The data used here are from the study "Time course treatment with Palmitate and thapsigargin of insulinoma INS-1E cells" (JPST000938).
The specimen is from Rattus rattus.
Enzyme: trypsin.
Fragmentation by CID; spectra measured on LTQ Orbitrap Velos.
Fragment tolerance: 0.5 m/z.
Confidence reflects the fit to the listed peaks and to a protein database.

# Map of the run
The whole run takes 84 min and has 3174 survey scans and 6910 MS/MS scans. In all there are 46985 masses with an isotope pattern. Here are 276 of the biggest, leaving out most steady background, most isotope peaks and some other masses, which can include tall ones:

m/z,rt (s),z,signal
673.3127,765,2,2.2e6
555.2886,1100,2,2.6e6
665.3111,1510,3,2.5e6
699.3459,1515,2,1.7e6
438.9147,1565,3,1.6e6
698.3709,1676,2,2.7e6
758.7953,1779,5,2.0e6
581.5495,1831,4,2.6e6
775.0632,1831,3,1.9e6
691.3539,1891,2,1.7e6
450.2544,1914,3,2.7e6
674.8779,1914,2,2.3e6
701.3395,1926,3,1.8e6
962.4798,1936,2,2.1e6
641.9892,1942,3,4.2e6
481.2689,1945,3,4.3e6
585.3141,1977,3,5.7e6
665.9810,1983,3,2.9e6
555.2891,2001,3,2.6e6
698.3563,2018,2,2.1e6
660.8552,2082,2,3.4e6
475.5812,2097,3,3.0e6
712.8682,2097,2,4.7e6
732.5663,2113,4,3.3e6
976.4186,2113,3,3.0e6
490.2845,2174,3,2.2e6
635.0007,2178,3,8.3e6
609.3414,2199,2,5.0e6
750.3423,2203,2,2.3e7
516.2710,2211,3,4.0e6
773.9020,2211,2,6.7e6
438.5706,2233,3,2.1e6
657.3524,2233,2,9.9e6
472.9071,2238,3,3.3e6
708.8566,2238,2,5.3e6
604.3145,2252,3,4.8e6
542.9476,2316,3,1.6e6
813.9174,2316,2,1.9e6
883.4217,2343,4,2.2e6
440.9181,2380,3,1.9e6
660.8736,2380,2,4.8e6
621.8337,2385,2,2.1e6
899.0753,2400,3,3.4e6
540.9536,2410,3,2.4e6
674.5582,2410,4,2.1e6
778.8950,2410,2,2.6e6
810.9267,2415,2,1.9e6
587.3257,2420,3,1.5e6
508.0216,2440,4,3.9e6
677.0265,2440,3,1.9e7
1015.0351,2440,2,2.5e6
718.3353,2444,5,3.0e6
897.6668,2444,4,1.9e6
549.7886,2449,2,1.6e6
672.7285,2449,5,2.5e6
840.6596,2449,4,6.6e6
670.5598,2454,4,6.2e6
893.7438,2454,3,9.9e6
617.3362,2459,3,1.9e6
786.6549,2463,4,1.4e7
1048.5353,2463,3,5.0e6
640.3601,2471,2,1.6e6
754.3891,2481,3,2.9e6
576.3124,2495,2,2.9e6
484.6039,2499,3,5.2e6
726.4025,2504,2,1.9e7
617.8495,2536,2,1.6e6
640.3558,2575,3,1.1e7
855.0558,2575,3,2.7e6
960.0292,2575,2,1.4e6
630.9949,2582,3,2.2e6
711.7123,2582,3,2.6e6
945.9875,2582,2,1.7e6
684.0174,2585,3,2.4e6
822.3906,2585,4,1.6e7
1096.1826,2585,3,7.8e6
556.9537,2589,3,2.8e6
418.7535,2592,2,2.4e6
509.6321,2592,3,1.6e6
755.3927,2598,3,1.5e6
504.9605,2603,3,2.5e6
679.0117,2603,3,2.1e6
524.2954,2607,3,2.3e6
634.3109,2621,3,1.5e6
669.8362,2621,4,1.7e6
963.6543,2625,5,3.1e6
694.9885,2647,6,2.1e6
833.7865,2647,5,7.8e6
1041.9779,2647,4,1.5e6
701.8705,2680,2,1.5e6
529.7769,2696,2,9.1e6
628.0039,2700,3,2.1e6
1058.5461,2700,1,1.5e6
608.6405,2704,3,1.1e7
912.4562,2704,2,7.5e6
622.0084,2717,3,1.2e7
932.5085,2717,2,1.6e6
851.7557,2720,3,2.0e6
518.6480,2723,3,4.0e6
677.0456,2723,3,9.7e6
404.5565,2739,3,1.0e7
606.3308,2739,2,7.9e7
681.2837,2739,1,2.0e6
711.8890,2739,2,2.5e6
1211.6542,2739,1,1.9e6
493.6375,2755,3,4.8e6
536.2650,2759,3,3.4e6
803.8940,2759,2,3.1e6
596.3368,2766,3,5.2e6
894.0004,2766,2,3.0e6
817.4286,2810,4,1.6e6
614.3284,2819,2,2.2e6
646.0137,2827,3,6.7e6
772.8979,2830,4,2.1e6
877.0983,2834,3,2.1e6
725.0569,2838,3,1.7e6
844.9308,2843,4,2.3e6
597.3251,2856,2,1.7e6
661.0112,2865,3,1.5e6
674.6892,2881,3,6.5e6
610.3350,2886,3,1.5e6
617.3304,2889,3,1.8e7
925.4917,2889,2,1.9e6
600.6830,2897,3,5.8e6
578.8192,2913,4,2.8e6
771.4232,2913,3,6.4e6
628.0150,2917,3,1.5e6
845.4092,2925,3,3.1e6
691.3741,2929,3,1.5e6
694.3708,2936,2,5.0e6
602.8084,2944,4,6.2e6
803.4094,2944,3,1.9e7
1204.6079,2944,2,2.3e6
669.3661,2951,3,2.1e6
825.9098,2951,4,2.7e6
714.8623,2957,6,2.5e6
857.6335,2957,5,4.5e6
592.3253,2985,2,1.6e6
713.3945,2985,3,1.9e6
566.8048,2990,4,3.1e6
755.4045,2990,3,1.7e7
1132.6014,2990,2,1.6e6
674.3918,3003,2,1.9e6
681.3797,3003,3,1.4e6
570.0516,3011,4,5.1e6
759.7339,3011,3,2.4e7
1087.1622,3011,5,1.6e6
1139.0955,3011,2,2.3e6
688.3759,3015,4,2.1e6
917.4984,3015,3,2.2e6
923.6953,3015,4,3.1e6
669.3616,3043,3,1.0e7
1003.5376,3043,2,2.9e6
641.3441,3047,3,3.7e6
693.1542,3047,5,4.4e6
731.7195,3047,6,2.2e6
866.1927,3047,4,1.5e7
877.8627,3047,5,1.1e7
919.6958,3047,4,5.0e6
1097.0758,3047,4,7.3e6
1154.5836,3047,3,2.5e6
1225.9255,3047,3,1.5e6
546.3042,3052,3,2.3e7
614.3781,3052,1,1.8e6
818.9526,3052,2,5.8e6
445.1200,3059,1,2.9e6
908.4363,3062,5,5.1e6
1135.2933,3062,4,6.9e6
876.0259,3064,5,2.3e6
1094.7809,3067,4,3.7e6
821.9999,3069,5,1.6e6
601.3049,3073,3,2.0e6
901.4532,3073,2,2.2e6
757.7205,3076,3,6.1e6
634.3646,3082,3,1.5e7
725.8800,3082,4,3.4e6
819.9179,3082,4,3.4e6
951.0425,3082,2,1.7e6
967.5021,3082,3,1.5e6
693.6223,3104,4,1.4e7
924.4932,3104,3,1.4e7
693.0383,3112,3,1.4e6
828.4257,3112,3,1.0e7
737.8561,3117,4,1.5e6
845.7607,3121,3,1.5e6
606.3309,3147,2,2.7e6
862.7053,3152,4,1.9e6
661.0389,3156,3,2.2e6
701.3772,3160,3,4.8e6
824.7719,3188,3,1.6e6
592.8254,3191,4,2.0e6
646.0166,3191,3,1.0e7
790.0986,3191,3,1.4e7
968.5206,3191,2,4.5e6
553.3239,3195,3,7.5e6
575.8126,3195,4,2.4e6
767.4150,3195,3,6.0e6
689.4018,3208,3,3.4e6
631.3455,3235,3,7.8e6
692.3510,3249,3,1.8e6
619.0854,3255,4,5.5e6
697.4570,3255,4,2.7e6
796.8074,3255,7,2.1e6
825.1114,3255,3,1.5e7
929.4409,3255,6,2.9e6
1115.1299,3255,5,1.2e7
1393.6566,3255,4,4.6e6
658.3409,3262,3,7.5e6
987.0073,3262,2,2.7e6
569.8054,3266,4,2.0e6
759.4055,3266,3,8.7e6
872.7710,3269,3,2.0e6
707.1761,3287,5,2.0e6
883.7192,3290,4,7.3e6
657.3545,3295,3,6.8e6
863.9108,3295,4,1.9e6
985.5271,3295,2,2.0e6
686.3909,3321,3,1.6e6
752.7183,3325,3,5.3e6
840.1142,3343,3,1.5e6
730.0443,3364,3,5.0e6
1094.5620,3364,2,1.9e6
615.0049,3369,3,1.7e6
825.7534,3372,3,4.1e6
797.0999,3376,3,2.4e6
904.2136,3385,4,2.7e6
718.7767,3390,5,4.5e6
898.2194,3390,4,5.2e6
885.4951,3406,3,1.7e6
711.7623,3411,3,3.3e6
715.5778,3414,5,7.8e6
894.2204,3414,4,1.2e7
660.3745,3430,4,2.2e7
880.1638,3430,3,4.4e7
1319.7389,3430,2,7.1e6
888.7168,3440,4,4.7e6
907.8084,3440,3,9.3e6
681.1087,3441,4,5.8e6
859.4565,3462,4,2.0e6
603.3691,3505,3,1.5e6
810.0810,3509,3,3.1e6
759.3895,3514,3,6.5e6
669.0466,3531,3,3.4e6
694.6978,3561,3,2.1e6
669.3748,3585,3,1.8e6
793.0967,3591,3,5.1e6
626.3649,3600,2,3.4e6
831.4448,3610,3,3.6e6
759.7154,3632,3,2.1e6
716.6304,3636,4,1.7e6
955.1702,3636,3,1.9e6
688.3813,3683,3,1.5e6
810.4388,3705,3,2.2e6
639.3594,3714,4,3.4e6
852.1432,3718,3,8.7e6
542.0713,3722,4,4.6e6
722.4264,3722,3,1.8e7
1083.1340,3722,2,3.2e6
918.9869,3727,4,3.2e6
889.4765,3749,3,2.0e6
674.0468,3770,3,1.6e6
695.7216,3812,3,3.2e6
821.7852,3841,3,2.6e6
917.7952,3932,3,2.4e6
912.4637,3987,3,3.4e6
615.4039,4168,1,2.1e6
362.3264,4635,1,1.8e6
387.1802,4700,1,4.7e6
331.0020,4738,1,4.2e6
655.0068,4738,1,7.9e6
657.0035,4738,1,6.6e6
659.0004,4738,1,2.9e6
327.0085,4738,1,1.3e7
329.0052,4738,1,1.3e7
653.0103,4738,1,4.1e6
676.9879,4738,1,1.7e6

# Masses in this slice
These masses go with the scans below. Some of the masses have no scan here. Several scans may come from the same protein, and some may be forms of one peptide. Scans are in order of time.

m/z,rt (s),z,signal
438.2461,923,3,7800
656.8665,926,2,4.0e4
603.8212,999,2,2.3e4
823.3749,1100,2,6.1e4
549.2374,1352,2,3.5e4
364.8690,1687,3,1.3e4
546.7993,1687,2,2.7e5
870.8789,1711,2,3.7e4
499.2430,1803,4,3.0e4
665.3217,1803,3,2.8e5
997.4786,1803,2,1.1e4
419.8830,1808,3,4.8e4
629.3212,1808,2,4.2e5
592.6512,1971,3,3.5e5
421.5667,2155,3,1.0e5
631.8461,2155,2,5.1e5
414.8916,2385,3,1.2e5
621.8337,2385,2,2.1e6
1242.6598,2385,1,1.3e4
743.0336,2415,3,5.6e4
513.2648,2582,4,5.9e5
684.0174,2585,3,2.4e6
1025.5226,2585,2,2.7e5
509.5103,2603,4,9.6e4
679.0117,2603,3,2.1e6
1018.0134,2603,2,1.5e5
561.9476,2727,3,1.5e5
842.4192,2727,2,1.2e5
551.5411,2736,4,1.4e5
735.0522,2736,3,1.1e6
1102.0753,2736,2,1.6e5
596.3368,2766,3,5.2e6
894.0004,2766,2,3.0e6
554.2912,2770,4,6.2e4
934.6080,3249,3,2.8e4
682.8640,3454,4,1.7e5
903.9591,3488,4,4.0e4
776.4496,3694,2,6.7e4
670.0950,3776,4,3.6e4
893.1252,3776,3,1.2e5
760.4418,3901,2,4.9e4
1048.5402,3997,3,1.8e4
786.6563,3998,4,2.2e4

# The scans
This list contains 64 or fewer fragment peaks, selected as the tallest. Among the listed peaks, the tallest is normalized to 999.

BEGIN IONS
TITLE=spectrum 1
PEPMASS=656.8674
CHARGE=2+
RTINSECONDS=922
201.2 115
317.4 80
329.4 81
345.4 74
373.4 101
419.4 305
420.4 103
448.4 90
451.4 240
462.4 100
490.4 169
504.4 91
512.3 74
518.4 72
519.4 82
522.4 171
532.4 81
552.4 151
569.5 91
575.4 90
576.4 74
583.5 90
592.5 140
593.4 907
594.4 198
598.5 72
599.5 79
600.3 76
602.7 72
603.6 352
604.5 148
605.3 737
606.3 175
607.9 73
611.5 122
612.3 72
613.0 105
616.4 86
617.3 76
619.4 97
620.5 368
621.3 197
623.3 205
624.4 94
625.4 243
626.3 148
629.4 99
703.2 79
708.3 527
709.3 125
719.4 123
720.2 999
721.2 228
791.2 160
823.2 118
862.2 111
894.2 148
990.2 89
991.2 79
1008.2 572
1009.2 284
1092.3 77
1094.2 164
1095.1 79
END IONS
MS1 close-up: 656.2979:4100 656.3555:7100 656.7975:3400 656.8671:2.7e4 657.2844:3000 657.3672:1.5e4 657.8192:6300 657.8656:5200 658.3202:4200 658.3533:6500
Best hit: [iTRAQ8plex]-NADN[Deamidated]AAK[iTRAQ8plex], 0.99
Matched peaks:
ion	m/z
y1	451.4
y2	522.4
y3	593.4
y4	708.3
y5	823.2
b1	419.4
b2	490.4
b3	605.3
b4	720.2
b5	791.2
y2-H2O	504.4
y3-H2O	575.4
b4-NH3	703.2
a2	462.4
b1 isotope	420.4
y3 isotope	594.4
b3 isotope	606.3
y4 isotope	709.3
b4 isotope	721.2

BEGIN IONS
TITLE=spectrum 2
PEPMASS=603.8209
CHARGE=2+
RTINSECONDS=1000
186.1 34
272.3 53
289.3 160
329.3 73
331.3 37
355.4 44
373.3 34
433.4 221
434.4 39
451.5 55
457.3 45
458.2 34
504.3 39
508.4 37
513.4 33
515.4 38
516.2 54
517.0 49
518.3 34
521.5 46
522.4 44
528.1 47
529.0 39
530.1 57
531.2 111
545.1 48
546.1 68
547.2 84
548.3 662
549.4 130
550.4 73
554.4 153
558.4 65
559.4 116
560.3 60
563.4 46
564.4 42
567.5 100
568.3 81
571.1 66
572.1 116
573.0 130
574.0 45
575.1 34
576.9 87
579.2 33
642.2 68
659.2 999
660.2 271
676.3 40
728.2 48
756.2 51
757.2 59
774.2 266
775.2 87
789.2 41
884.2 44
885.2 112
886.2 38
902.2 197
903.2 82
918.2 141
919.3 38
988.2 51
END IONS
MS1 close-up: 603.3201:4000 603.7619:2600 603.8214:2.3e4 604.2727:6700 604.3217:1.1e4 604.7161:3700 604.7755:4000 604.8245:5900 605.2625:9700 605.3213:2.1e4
Best hit: [iTRAQ8plex]-QDGAIENR, 0.95
Matched peaks:
ion	m/z
y2	289.3
y6	659.2
y7	774.2
b1	433.4
b2	548.3
b4	676.3
b5	789.2
b6	918.2
y6-NH3	642.2
b2-H2O	530.1
y4 or b2-NH3	531.2
b1 isotope	434.4
b2 isotope	549.4
y6 isotope	660.2
y7 isotope	775.2
b6 isotope	919.3

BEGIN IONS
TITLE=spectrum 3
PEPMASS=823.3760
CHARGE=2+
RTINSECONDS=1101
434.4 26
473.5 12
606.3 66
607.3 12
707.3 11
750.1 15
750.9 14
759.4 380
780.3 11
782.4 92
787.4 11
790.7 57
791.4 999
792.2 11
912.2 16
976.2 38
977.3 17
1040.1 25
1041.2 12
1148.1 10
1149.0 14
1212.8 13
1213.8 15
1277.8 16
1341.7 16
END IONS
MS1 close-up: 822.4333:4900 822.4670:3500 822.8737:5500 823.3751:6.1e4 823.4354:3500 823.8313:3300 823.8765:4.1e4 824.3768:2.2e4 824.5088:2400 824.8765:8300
Best hit: [iTRAQ8plex]-EGDSM[Oxidation]M[Oxidation]GEQVAR, 0.90
Matched peaks:
ion	m/z
b1	434.4
b3	606.3
b3 isotope	607.3

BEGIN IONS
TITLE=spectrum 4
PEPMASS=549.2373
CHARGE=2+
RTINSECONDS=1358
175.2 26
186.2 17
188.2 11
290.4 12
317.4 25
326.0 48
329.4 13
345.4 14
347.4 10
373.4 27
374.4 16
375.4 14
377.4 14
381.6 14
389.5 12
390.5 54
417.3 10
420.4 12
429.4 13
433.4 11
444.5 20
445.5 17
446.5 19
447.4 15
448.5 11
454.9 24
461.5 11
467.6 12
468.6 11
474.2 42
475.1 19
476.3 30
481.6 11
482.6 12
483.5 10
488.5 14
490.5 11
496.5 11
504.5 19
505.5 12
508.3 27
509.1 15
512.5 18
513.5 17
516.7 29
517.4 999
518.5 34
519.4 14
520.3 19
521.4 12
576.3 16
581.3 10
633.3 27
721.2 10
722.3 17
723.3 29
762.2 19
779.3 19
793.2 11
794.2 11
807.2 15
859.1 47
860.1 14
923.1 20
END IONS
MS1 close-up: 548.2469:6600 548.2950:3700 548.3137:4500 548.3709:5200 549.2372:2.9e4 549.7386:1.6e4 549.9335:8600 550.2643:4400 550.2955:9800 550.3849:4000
Best hit: [Acetyl]-M[Oxidation]EEGFRDR, 0.80
Matched peaks:
ion	m/z
y1	175.2
y5++	326.0
y6++	390.5
y7++	454.9
y5-NH3	633.3

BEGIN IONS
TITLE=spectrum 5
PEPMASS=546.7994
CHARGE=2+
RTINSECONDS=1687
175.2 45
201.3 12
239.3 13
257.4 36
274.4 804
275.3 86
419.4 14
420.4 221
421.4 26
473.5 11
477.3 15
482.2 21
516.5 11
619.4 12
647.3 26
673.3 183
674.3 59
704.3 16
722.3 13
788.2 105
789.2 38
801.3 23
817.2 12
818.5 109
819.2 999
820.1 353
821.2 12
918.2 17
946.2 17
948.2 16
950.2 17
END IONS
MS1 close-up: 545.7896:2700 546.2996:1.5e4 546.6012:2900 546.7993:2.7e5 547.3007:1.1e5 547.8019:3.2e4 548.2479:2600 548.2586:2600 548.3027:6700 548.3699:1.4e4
Best hit: [iTRAQ8plex]-DGGLGDVR, 0.99
Matched peaks:
ion	m/z
y1	175.2
y2	274.4
y7	673.3
b1	420.4
b4	647.3
b6	819.2
y2-NH3	257.4
b6-H2O	801.3
b1 isotope	421.4
y7 isotope	674.3
b6 isotope	820.1

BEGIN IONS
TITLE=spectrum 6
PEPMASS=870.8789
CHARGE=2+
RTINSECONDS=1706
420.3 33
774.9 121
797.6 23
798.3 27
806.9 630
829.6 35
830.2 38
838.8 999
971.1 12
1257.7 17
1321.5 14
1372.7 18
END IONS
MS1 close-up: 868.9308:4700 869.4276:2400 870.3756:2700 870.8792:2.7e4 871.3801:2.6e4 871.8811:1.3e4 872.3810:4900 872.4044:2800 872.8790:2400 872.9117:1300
Best hit: unknown

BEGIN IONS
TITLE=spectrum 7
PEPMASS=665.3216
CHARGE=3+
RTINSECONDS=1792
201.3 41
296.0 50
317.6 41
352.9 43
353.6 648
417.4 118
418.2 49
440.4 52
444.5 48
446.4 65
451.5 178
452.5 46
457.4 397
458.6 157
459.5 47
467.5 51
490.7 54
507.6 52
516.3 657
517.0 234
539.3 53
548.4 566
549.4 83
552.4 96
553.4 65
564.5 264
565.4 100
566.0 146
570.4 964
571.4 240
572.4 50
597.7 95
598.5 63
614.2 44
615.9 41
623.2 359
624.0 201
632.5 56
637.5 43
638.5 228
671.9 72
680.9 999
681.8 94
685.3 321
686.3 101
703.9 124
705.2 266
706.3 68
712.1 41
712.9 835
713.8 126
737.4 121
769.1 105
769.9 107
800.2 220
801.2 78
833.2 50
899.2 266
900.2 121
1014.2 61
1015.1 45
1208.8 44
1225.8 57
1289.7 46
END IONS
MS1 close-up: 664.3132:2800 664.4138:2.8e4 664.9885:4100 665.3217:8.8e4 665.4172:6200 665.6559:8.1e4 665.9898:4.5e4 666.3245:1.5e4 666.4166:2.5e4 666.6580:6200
Best hit: [iTRAQ8plex]-REDQM[Oxidation]DVDDLPGQR, 0.99
Matched peaks:
ion	m/z
y4	457.4
y5	570.4
y6	685.3
y7	800.2
y8	899.2
y9	1014.2
y9++	507.6
y11	1289.7
b3	705.2
b3++	353.6
b4	833.2
b4++	417.4
b5++	490.7
b6++	548.4
b7++	597.7
b9++	712.9
b10++	769.1
b9-H2O++	703.9
y5 isotope	571.4
y6 isotope	686.3
b3 isotope	706.3
y7 isotope	801.2
y8 isotope	900.2
y9 isotope	1015.1

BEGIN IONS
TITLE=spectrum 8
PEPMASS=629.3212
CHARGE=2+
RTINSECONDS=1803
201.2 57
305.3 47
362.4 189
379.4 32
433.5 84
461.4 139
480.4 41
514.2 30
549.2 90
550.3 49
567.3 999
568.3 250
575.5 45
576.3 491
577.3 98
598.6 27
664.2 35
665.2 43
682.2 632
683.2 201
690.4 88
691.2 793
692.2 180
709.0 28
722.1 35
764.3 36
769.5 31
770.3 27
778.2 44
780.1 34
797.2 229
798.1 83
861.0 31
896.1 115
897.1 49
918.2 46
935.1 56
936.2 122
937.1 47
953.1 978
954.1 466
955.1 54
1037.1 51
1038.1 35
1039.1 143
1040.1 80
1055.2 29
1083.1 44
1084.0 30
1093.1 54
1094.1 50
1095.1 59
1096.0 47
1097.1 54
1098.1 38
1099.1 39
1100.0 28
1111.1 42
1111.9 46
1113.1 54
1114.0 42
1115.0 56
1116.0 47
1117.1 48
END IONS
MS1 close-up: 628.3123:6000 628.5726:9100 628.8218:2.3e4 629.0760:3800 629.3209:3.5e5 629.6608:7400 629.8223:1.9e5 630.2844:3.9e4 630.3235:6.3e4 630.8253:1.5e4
Best hit: [iTRAQ8plex]-GVDDSTGFR, 0.99
Matched peaks:
ion	m/z
y5	567.3
y6	682.2
y7	797.2
y8	896.1
b1	362.4
b2	461.4
b3	576.3
b4	691.2
b5	778.2
b7	936.2
y5-H2O	549.2
y6-H2O	664.2
y6-NH3	665.2
a2	433.5
y5 isotope	568.3
b3 isotope	577.3
y6 isotope	683.2
b4 isotope	692.2
y7 isotope	798.1
y8 isotope	897.1
b7 isotope	937.1

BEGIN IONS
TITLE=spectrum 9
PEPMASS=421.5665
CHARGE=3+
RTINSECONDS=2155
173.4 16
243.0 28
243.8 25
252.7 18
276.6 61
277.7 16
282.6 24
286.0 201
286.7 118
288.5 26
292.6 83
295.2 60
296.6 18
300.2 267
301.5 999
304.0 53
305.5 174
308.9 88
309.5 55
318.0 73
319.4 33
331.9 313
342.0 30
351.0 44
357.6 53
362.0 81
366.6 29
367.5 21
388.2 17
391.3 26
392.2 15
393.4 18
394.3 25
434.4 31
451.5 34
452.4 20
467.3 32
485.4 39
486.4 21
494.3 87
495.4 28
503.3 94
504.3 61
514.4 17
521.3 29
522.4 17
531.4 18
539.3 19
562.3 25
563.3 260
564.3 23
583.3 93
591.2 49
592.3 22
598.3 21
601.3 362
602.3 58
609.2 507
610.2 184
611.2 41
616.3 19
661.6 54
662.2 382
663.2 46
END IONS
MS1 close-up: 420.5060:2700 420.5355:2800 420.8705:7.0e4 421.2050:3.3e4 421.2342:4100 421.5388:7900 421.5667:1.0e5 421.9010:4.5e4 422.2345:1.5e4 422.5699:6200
Best hit: [iTRAQ8plex]-EEVPTDLR, 0.90
Matched peaks:
ion	m/z
y5	601.3
y5++	301.5
b2	563.3
b3	662.2
b3++	331.9
y5-H2O	583.3
y5-NH3++ or y5-H2O++	292.6
b2 isotope	564.3
y5 isotope	602.3
b3 isotope	663.2

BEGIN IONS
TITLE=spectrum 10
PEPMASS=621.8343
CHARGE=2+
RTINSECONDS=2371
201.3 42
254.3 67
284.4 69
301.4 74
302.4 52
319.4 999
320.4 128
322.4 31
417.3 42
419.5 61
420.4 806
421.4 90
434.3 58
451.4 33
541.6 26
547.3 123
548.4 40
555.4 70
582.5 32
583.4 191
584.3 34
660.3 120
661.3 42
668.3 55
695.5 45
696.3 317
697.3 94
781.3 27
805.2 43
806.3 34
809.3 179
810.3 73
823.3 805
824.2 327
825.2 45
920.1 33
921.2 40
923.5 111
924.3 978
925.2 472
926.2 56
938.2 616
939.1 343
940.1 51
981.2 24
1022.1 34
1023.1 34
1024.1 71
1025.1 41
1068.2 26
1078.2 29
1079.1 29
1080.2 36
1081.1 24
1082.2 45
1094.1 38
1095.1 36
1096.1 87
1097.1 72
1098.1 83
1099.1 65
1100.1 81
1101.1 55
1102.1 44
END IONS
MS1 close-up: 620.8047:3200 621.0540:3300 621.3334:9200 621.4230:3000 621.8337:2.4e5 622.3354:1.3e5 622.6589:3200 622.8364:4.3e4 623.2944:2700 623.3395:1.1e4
Best hit: [iTRAQ8plex]-DYLIDGSR, 0.99
Matched peaks:
ion	m/z
y3	319.4
y4	434.3
y5	547.3
y6	660.3
y7	823.3
b1	420.4
b2	583.4
b3	696.3
b4	809.3
b5	924.3
a2	555.4
a3	668.3
b1 isotope	421.4
y5 isotope	548.4
b2 isotope	584.3
y6 isotope	661.3
b3 isotope	697.3
b4 isotope	810.3
y7 isotope	824.2
b5 isotope	925.2

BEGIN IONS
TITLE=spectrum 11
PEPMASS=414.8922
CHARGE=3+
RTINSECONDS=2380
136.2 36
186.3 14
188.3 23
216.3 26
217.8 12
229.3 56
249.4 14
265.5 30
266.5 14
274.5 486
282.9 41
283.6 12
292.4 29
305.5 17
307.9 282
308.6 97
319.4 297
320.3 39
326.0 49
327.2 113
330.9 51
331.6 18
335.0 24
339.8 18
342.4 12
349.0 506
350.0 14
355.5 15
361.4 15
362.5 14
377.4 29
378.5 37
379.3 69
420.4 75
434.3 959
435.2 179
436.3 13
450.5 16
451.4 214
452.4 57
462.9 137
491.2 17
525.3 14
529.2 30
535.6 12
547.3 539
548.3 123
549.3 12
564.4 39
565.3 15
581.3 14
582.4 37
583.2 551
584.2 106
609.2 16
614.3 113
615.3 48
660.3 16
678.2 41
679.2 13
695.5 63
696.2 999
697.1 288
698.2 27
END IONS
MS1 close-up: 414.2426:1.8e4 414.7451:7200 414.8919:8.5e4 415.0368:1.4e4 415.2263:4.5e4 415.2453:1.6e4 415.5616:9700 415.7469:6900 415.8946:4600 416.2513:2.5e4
Same neutral mass as scan 10, in a different charge state and at about the same time. Recurring here: scan 10's b1, b2, b3, y3, y4 and y5.
Best hit: [iTRAQ8plex]-DYLIDGSR, 0.98
Matched peaks:
ion	m/z
y3	319.4
y4	434.3
y5	547.3
y5++	274.5
y6++	330.9
b1	420.4
b2	583.2
b3	696.2
b3++	349.0
b5++	462.9
imm(Y)	136.2
y4 isotope	435.2
y5 isotope	548.3
b2 isotope	584.2
b3 isotope	697.1

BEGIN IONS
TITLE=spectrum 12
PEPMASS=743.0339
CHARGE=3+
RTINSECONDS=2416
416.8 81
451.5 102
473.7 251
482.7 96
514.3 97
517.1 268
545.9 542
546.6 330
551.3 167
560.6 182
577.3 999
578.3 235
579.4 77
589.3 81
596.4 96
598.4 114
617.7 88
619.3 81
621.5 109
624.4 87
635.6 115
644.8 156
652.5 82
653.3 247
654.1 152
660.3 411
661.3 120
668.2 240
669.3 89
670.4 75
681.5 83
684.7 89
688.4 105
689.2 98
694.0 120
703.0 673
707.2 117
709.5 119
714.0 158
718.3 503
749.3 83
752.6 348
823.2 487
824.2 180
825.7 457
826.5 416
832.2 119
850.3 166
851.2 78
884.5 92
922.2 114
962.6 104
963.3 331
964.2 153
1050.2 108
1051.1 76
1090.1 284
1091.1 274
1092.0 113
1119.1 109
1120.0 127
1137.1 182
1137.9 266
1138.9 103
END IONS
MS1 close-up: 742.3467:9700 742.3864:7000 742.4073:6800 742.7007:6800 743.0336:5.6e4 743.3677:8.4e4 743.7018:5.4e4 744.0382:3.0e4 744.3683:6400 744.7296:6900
Best hit: [iTRAQ8plex]-EEDATLSSPAVVM[Oxidation]PTM[Oxidation]GR, 0.90
Matched peaks:
ion	m/z
y5	577.3
y7	823.2
y8	922.2
y10++	545.9
y11++	589.3
b4	749.3
b5	850.3
b6	963.3
b9++	617.7
b10++	653.3
b11++	703.0
b12++	752.6
b13++	825.7
b3-H2O	660.3
b5-H2O	832.2
y5 isotope	578.3
b3-H2O isotope	661.3
y7 isotope	824.2
b5 isotope	851.2
b6 isotope	964.2

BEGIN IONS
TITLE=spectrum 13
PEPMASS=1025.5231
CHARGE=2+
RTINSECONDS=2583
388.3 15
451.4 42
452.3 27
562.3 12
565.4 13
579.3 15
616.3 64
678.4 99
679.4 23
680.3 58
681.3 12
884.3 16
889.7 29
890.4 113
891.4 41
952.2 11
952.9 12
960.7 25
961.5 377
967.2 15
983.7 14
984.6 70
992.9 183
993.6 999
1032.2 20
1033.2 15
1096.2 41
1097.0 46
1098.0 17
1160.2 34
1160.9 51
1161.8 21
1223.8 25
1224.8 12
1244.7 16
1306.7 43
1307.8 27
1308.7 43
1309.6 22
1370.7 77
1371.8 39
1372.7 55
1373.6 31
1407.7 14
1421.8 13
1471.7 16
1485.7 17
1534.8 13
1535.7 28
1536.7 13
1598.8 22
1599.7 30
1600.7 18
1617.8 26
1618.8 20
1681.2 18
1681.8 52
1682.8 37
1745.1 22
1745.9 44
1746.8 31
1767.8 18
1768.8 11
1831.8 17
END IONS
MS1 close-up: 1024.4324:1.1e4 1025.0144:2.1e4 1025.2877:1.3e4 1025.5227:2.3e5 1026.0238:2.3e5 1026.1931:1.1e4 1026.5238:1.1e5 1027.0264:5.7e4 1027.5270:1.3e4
Best hit: [iTRAQ8plex]-M[Oxidation]IDM[Oxidation]GFEPDVQK[iTRAQ8plex], 0.90
Matched peaks:
ion	m/z
y1	451.4
y2	579.3
y3	678.4
y5	890.4
y8	1223.8
y9	1370.7
y11	1598.8
b3	680.3
b9	1372.7
b11	1599.7
y3 isotope	679.4
b3 isotope	681.3
y5 isotope	891.4
y8 isotope	1224.8
y9 isotope	1371.8
b9 isotope	1373.6
b11 isotope	1600.7

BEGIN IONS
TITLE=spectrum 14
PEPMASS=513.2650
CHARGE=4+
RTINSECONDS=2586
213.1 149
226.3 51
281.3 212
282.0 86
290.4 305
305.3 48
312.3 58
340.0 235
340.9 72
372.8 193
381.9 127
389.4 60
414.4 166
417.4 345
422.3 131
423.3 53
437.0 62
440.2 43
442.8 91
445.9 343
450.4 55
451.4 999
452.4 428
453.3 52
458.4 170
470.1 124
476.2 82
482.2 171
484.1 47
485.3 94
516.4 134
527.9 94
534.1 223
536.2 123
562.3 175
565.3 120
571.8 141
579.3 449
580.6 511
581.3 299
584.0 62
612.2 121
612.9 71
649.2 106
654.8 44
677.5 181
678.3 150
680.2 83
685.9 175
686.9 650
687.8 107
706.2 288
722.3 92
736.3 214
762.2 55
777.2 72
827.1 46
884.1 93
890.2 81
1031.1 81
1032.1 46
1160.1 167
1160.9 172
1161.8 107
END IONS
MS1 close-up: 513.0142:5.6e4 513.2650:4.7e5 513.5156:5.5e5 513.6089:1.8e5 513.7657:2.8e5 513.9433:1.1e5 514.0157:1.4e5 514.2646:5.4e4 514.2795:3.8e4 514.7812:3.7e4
Same neutral mass as scan 13, at another charge and at about the same time. Shared peaks include that scan's b3, y1 and y2.
Best hit: [iTRAQ8plex]-M[Oxidation]IDM[Oxidation]GFEPDVQK[iTRAQ8plex], 0.99
Matched peaks:
ion	m/z
y1	451.4
y1++	226.3
y2	579.3
y2++	290.4
y3++	340.0
y5++	445.9
y7++	584.0
y8++	612.2
y9++	685.9
b2	565.3
b3	680.2
b6++	516.4
b7++	580.6
b9++	686.9
b10++	736.3
y2-NH3	562.3
b7-H2O++	571.8

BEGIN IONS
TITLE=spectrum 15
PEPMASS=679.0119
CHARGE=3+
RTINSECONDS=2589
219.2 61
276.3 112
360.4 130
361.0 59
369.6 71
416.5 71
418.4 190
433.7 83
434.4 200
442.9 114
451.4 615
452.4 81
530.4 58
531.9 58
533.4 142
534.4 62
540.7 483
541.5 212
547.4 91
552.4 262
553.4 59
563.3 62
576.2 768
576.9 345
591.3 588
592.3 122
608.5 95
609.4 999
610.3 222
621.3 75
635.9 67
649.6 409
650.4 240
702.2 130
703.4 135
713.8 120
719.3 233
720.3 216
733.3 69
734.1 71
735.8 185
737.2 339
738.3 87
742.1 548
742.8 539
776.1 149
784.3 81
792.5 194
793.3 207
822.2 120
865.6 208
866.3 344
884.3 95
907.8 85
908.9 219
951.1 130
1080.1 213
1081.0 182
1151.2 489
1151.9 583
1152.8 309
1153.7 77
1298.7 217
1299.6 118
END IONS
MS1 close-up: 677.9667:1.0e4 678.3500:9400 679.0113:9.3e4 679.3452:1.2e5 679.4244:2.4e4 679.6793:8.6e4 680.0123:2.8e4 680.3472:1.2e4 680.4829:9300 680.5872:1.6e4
Best hit: [iTRAQ8plex]-LDEC[Carbamidomethyl]EEAFQGTK[iTRAQ8plex], 0.99
Matched peaks:
ion	m/z
y1	451.4
y2	552.4
y3	609.4
y4	737.2
y4++	369.6
y5	884.3
y5++	442.9
b1	418.4
b2	533.4
b4	822.2
b6++	540.7
b7++	576.2
b8	1298.7
b8++	649.6
b9++	713.8
b10++	742.1
b11++	793.3
b6-H2O++	531.9
b10-H2O++	733.3
y1 isotope	452.4
y2 isotope	553.4
y3 isotope	610.3
y4 isotope	738.3
b8 isotope	1299.6

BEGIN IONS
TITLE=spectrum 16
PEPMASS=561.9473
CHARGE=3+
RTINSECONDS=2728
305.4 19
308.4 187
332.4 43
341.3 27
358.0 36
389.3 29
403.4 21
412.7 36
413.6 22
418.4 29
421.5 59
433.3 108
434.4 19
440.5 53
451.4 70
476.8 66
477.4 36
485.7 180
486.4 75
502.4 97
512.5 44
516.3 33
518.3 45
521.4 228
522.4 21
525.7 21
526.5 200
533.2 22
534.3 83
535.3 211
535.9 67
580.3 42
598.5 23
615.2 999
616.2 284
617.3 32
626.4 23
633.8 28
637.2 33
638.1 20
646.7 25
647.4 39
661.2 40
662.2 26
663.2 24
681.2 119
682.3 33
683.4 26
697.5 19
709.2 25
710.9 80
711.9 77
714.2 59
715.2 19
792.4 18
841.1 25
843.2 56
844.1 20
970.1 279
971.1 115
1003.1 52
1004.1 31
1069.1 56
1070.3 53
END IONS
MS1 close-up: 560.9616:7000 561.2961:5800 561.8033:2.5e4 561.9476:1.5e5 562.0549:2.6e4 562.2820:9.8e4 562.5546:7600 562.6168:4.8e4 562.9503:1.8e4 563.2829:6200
Best hit: [iTRAQ8plex]-QTFC[Carbamidomethyl]EVPDLDR, 0.99
Matched peaks:
ion	m/z
y5	615.2
y5++	308.4
y6	714.2
y7	843.2
y8++	502.4
b1	433.3
b2	534.3
b3	681.2
b4	841.1
b5	970.1
b5++	485.7
b6++	535.3
b6-H2O++ or b6-NH3++	526.5
b1 isotope	434.4
y5 isotope	616.2
b3 isotope	682.3
y6 isotope	715.2
y7 isotope	844.1
b5 isotope	971.1

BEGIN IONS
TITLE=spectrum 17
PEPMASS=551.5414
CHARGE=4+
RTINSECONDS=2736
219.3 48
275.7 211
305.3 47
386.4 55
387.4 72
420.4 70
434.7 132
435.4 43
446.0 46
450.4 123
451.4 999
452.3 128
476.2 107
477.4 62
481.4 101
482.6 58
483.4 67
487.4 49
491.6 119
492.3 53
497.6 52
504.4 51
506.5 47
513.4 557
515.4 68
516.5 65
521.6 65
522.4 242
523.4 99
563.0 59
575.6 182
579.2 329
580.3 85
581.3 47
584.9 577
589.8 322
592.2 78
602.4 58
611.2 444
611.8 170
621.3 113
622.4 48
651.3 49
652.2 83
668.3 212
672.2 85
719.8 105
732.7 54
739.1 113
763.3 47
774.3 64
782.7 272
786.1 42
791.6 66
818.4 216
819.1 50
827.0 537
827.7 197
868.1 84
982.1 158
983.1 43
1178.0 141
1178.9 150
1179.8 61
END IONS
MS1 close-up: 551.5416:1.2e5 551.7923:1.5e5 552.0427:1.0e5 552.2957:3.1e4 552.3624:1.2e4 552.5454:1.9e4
Best hit: [iTRAQ8plex]-DGDFENPVPYSGAVK[iTRAQ8plex], 0.99
Matched peaks:
ion	m/z
y1	451.4
y2++	275.7
y3	621.3
y7++	513.4
y8++	563.0
y9++	611.2
y10++	668.3
y11++	732.7
b3	592.2
b4	739.1
b5++	434.7
b6++	491.6
b8++	589.8
b10++	719.8
b11++	763.3
b13++	827.0
b12-H2O++	782.7
b13-H2O++	818.4
b5 or b14-H2O++	868.1
y1 isotope	452.3
y3 isotope	622.4

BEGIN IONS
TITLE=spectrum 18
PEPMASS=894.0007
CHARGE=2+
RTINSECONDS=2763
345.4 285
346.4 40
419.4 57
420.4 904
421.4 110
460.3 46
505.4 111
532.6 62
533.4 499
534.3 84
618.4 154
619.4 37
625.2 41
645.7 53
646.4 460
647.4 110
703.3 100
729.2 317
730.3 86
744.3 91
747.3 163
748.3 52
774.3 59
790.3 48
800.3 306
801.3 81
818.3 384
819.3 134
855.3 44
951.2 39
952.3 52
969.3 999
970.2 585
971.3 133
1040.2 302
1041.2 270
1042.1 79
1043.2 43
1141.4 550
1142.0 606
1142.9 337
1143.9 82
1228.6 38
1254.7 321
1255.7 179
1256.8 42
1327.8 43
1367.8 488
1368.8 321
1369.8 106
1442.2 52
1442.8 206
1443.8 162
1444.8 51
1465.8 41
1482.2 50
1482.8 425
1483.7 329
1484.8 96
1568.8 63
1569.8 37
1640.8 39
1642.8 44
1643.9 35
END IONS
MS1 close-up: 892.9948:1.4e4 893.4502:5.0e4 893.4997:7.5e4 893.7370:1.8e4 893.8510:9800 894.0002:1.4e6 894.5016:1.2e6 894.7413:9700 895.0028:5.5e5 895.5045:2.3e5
Best hit: [iTRAQ8plex]-DLITAPQGQVDLGR, 0.99
Matched peaks:
ion	m/z
y3	345.4
y4	460.3
y7	744.3
y9	969.3
y10	1040.2
y11	1141.4
y12	1254.7
y13	1367.8
b1	420.4
b2	533.4
b3	646.4
b4	747.3
b5	818.3
b9	1228.6
b10	1327.8
b11	1442.8
a2	505.4
a3	618.4
b1 isotope	421.4
b2 isotope	534.3
b3 isotope	647.4
b4 isotope	748.3
b5 isotope	819.3
y9 isotope	970.2
y12 isotope	1255.7
y13 isotope	1368.8
b11 isotope	1443.8

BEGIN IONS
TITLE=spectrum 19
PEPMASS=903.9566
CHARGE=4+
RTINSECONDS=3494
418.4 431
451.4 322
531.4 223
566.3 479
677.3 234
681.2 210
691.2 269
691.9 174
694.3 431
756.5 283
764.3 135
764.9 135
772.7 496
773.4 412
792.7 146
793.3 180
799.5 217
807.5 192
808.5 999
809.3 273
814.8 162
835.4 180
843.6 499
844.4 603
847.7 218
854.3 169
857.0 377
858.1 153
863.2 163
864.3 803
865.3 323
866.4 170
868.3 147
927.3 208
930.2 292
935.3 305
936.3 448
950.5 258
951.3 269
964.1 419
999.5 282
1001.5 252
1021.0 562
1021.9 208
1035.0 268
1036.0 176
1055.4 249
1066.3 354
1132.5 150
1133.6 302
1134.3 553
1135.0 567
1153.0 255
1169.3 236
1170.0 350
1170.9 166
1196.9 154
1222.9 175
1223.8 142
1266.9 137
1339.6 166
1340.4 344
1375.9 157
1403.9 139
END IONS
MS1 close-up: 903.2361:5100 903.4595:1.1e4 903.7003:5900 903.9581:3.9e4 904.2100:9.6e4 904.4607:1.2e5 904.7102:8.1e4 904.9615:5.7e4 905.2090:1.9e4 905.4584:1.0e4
Best hit: [iTRAQ8plex]-LLTM[Dioxidation]EMNPDYAAITQQM[Oxidation]LNFAGLQDK[iTRAQ8plex], 0.55; [iTRAQ8plex]-LLTMEM[Dioxidation]NPDYAAITQQM[Oxidation]LNFAGLQDK[iTRAQ8plex], 0.30
Matched peaks, taking the likeliest candidate:
ion	m/z
y1	451.4
y2	566.3
y3	694.3
y4	807.5
y5	864.3
y6	935.3
y12++	857.0
y14++	964.1
y15++	999.5
y16++	1035.0
y19++	1222.9
b1	418.4
b2	531.4
b6	1055.4
b14++	951.3
b20++	1339.6
b22++	1403.9
y3-NH3	677.3
y5 isotope	865.3

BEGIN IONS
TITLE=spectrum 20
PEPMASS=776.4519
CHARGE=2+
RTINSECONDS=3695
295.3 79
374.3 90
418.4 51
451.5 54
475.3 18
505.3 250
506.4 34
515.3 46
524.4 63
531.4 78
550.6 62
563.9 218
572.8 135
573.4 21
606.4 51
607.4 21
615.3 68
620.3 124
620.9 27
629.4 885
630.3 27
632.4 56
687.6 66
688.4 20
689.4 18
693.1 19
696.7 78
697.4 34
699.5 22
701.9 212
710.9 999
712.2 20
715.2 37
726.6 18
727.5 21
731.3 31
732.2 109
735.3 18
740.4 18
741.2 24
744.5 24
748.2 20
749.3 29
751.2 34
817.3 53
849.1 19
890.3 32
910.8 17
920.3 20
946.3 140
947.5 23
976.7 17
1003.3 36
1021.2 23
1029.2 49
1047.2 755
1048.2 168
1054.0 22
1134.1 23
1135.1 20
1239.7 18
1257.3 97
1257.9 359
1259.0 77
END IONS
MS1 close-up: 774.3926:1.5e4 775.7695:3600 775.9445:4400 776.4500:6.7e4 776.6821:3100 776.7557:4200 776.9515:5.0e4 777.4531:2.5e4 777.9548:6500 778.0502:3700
Best hit: [iTRAQ8plex]-LLTGQETPLYI, 0.99
Matched peaks:
ion	m/z
y2	295.3
y4	505.3
y5	606.4
b1	418.4
b2	531.4
b3	632.4
b5	817.3
b6	946.3
b7	1047.2
b9	1257.9
b9-H2O	1239.7
y4 isotope	506.4
y5 isotope	607.4
b7 isotope	1048.2
b9 isotope	1259.0

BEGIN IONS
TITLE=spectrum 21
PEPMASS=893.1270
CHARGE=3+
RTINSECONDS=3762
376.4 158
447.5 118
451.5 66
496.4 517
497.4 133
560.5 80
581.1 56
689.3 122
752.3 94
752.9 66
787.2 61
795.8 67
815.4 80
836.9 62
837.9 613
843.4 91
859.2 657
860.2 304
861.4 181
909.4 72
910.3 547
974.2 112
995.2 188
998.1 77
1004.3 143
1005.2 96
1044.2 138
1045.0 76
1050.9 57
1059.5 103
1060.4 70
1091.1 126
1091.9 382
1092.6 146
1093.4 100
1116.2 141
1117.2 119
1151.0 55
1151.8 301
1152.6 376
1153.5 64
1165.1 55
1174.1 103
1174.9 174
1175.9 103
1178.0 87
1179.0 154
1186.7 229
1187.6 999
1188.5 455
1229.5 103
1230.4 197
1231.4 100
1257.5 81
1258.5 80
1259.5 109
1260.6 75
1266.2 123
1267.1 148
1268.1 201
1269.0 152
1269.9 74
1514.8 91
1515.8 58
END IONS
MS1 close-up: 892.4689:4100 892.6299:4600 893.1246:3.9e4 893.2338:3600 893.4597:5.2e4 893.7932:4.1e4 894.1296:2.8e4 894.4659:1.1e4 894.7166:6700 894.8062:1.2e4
Best hit: [iTRAQ8plex]-AALETVDRLTESLDFTDYASR, 0.99
Matched peaks:
ion	m/z
y4	496.4
y7	859.2
y14++	837.9
y17++	995.2
y18++	1059.5
y19++	1116.2
y20++	1151.8
b1	376.4
b2	447.5
b3	560.5
b4	689.3
b8++	581.1
b11++	752.9
b14++	910.3
b17++	1091.9
b12-H2O++	787.2
y4 isotope	497.4
y7 isotope	860.2

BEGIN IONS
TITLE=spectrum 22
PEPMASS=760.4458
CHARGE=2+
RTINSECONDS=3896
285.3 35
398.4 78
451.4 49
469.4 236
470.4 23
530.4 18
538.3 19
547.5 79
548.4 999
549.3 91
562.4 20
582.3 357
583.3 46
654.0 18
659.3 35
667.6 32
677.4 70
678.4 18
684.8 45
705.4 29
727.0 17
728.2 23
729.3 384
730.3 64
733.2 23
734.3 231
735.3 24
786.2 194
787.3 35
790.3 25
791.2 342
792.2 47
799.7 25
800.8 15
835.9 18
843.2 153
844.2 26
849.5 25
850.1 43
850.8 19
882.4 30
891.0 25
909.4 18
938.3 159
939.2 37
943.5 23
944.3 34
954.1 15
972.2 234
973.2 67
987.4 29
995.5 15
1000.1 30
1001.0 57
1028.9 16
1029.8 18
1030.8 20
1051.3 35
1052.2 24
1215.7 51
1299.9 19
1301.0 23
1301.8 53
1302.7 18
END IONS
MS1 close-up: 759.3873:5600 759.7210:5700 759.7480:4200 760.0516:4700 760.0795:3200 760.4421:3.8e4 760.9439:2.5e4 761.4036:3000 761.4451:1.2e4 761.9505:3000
Best hit: [iTRAQ8plex]-RTSHGEPK[iTRAQ8plex], 0.95
Matched peaks:
ion	m/z
y2	548.4
y3	677.4
y4	734.3
b4	786.2
b5	843.2
b6	972.2
y3-H2O	659.3
y2 isotope	549.3
y3 isotope	678.4
y4 isotope	735.3
b4 isotope	787.3
b5 isotope	844.2
b6 isotope	973.2

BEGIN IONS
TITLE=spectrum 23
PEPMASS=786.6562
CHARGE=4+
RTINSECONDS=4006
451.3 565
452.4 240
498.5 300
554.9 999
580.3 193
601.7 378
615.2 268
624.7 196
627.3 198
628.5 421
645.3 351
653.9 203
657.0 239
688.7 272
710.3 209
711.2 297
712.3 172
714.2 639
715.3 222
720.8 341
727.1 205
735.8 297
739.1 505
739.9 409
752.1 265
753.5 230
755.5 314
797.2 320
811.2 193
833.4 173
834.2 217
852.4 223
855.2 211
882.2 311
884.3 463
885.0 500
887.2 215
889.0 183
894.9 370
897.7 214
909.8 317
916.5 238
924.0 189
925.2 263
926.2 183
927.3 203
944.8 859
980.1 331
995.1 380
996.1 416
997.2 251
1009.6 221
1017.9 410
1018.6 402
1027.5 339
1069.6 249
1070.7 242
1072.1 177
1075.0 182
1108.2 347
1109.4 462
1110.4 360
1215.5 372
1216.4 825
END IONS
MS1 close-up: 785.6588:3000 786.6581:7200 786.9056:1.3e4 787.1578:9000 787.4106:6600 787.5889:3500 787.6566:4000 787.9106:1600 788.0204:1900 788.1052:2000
Best hit: [iTRAQ8plex]-M[Oxidation]YVPALIFGQLLTSSNYDDDEK[iTRAQ8plex], 0.99
Matched peaks:
ion	m/z
y1	451.3
y2	580.3
y5	925.2
y7++	601.7
y8++	645.3
y9++	688.7
y12++	852.4
y13++	916.5
y14++	944.8
y15++	1018.6
y16++	1075.0
y19++	1215.5
b2	615.2
b3	714.2
b4	811.2
b5	882.2
b6	995.1
b7	1108.2
b12++	834.2
b13++	884.3
b3 isotope	715.3
y5 isotope	926.2

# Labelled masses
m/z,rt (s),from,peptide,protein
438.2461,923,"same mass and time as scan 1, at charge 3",[iTRAQ8plex]-NADN[Deamidated]AAK[iTRAQ8plex],Rtraf
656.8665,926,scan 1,[iTRAQ8plex]-NADN[Deamidated]AAK[iTRAQ8plex],Rtraf
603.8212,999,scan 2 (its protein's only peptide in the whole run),[iTRAQ8plex]-QDGAIENR,Atp2b1 (rests on one peptide)
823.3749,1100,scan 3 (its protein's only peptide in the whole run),[iTRAQ8plex]-EGDSM[Oxidation]M[Oxidation]GEQVAR,Ptgr1 (rests on one peptide)
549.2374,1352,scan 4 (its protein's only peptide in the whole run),[Acetyl]-M[Oxidation]EEGFRDR (uncertain),"Sv2a, if the peptide is right (rests on one peptide)"
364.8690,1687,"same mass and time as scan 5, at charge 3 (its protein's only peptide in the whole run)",[iTRAQ8plex]-DGGLGDVR,Epc1 (rests on one peptide)
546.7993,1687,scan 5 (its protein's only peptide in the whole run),[iTRAQ8plex]-DGGLGDVR,Epc1 (rests on one peptide)
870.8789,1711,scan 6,unassigned,-
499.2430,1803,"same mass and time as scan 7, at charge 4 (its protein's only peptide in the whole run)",[iTRAQ8plex]-REDQM[Oxidation]DVDDLPGQR,Surf2 (rests on one peptide)
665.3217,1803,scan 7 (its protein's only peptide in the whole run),[iTRAQ8plex]-REDQM[Oxidation]DVDDLPGQR,Surf2 (rests on one peptide)
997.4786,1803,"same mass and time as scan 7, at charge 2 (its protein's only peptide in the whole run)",[iTRAQ8plex]-REDQM[Oxidation]DVDDLPGQR,Surf2 (rests on one peptide)
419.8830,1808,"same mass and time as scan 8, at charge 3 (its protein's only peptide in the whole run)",[iTRAQ8plex]-GVDDSTGFR,Pde2a (rests on one peptide)
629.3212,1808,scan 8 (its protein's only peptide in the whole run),[iTRAQ8plex]-GVDDSTGFR,Pde2a (rests on one peptide)
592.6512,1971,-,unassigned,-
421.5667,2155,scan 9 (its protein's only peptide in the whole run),[iTRAQ8plex]-EEVPTDLR,Bsdc1 (rests on one peptide)
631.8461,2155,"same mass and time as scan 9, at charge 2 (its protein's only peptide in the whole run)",[iTRAQ8plex]-EEVPTDLR,Bsdc1 (rests on one peptide)
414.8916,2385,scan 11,[iTRAQ8plex]-DYLIDGSR,Vcl
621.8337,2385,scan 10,[iTRAQ8plex]-DYLIDGSR,Vcl
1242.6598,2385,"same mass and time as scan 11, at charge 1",[iTRAQ8plex]-DYLIDGSR,Vcl
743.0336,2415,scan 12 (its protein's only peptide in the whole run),[iTRAQ8plex]-EEDATLSSPAVVM[Oxidation]PTM[Oxidation]GR,Aldh6a1 (rests on one peptide)
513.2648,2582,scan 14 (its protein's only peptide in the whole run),[iTRAQ8plex]-M[Oxidation]IDM[Oxidation]GFEPDVQK[iTRAQ8plex],Ddx23 (rests on one peptide)
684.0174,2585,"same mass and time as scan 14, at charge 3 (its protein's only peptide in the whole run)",[iTRAQ8plex]-M[Oxidation]IDM[Oxidation]GFEPDVQK[iTRAQ8plex],Ddx23 (rests on one peptide)
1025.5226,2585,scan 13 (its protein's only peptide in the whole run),[iTRAQ8plex]-M[Oxidation]IDM[Oxidation]GFEPDVQK[iTRAQ8plex],Ddx23 (rests on one peptide)
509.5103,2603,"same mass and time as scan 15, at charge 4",[iTRAQ8plex]-LDEC[Carbamidomethyl]EEAFQGTK[iTRAQ8plex],Psme3
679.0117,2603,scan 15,[iTRAQ8plex]-LDEC[Carbamidomethyl]EEAFQGTK[iTRAQ8plex],Psme3
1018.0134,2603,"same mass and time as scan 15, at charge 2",[iTRAQ8plex]-LDEC[Carbamidomethyl]EEAFQGTK[iTRAQ8plex],Psme3
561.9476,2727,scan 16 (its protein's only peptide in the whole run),[iTRAQ8plex]-QTFC[Carbamidomethyl]EVPDLDR,Lig1 (rests on one peptide)
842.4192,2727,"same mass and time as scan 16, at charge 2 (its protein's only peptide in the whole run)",[iTRAQ8plex]-QTFC[Carbamidomethyl]EVPDLDR,Lig1 (rests on one peptide)
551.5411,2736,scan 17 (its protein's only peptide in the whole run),[iTRAQ8plex]-DGDFENPVPYSGAVK[iTRAQ8plex],Erp29 (rests on one peptide)
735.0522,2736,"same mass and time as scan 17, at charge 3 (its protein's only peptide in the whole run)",[iTRAQ8plex]-DGDFENPVPYSGAVK[iTRAQ8plex],Erp29 (rests on one peptide)
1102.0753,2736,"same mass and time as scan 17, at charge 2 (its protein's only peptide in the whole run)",[iTRAQ8plex]-DGDFENPVPYSGAVK[iTRAQ8plex],Erp29 (rests on one peptide)
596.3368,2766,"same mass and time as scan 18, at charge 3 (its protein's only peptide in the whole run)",[iTRAQ8plex]-DLITAPQGQVDLGR,Fdps (rests on one peptide)
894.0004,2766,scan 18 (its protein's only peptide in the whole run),[iTRAQ8plex]-DLITAPQGQVDLGR,Fdps (rests on one peptide)
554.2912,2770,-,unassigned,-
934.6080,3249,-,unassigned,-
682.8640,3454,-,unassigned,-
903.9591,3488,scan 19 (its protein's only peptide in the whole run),[iTRAQ8plex]-LLTM[Dioxidation]EMNPDYAAITQQM[Oxidation]LNFAGLQDK[iTRAQ8plex] (site uncertain),Comt (rests on one peptide)
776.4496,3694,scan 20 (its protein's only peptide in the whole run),[iTRAQ8plex]-LLTGQETPLYI,Apba2 (rests on one peptide)
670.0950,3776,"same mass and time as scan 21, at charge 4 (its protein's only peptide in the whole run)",[iTRAQ8plex]-AALETVDRLTESLDFTDYASR,Mtor (rests on one peptide)
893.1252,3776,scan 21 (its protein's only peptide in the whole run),[iTRAQ8plex]-AALETVDRLTESLDFTDYASR,Mtor (rests on one peptide)
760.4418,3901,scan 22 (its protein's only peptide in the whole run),[iTRAQ8plex]-RTSHGEPK[iTRAQ8plex],Limch1 (rests on one peptide)
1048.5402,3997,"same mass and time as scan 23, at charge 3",[iTRAQ8plex]-M[Oxidation]YVPALIFGQLLTSSNYDDDEK[iTRAQ8plex],Top2a
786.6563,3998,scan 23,[iTRAQ8plex]-M[Oxidation]YVPALIFGQLLTSSNYDDDEK[iTRAQ8plex],Top2a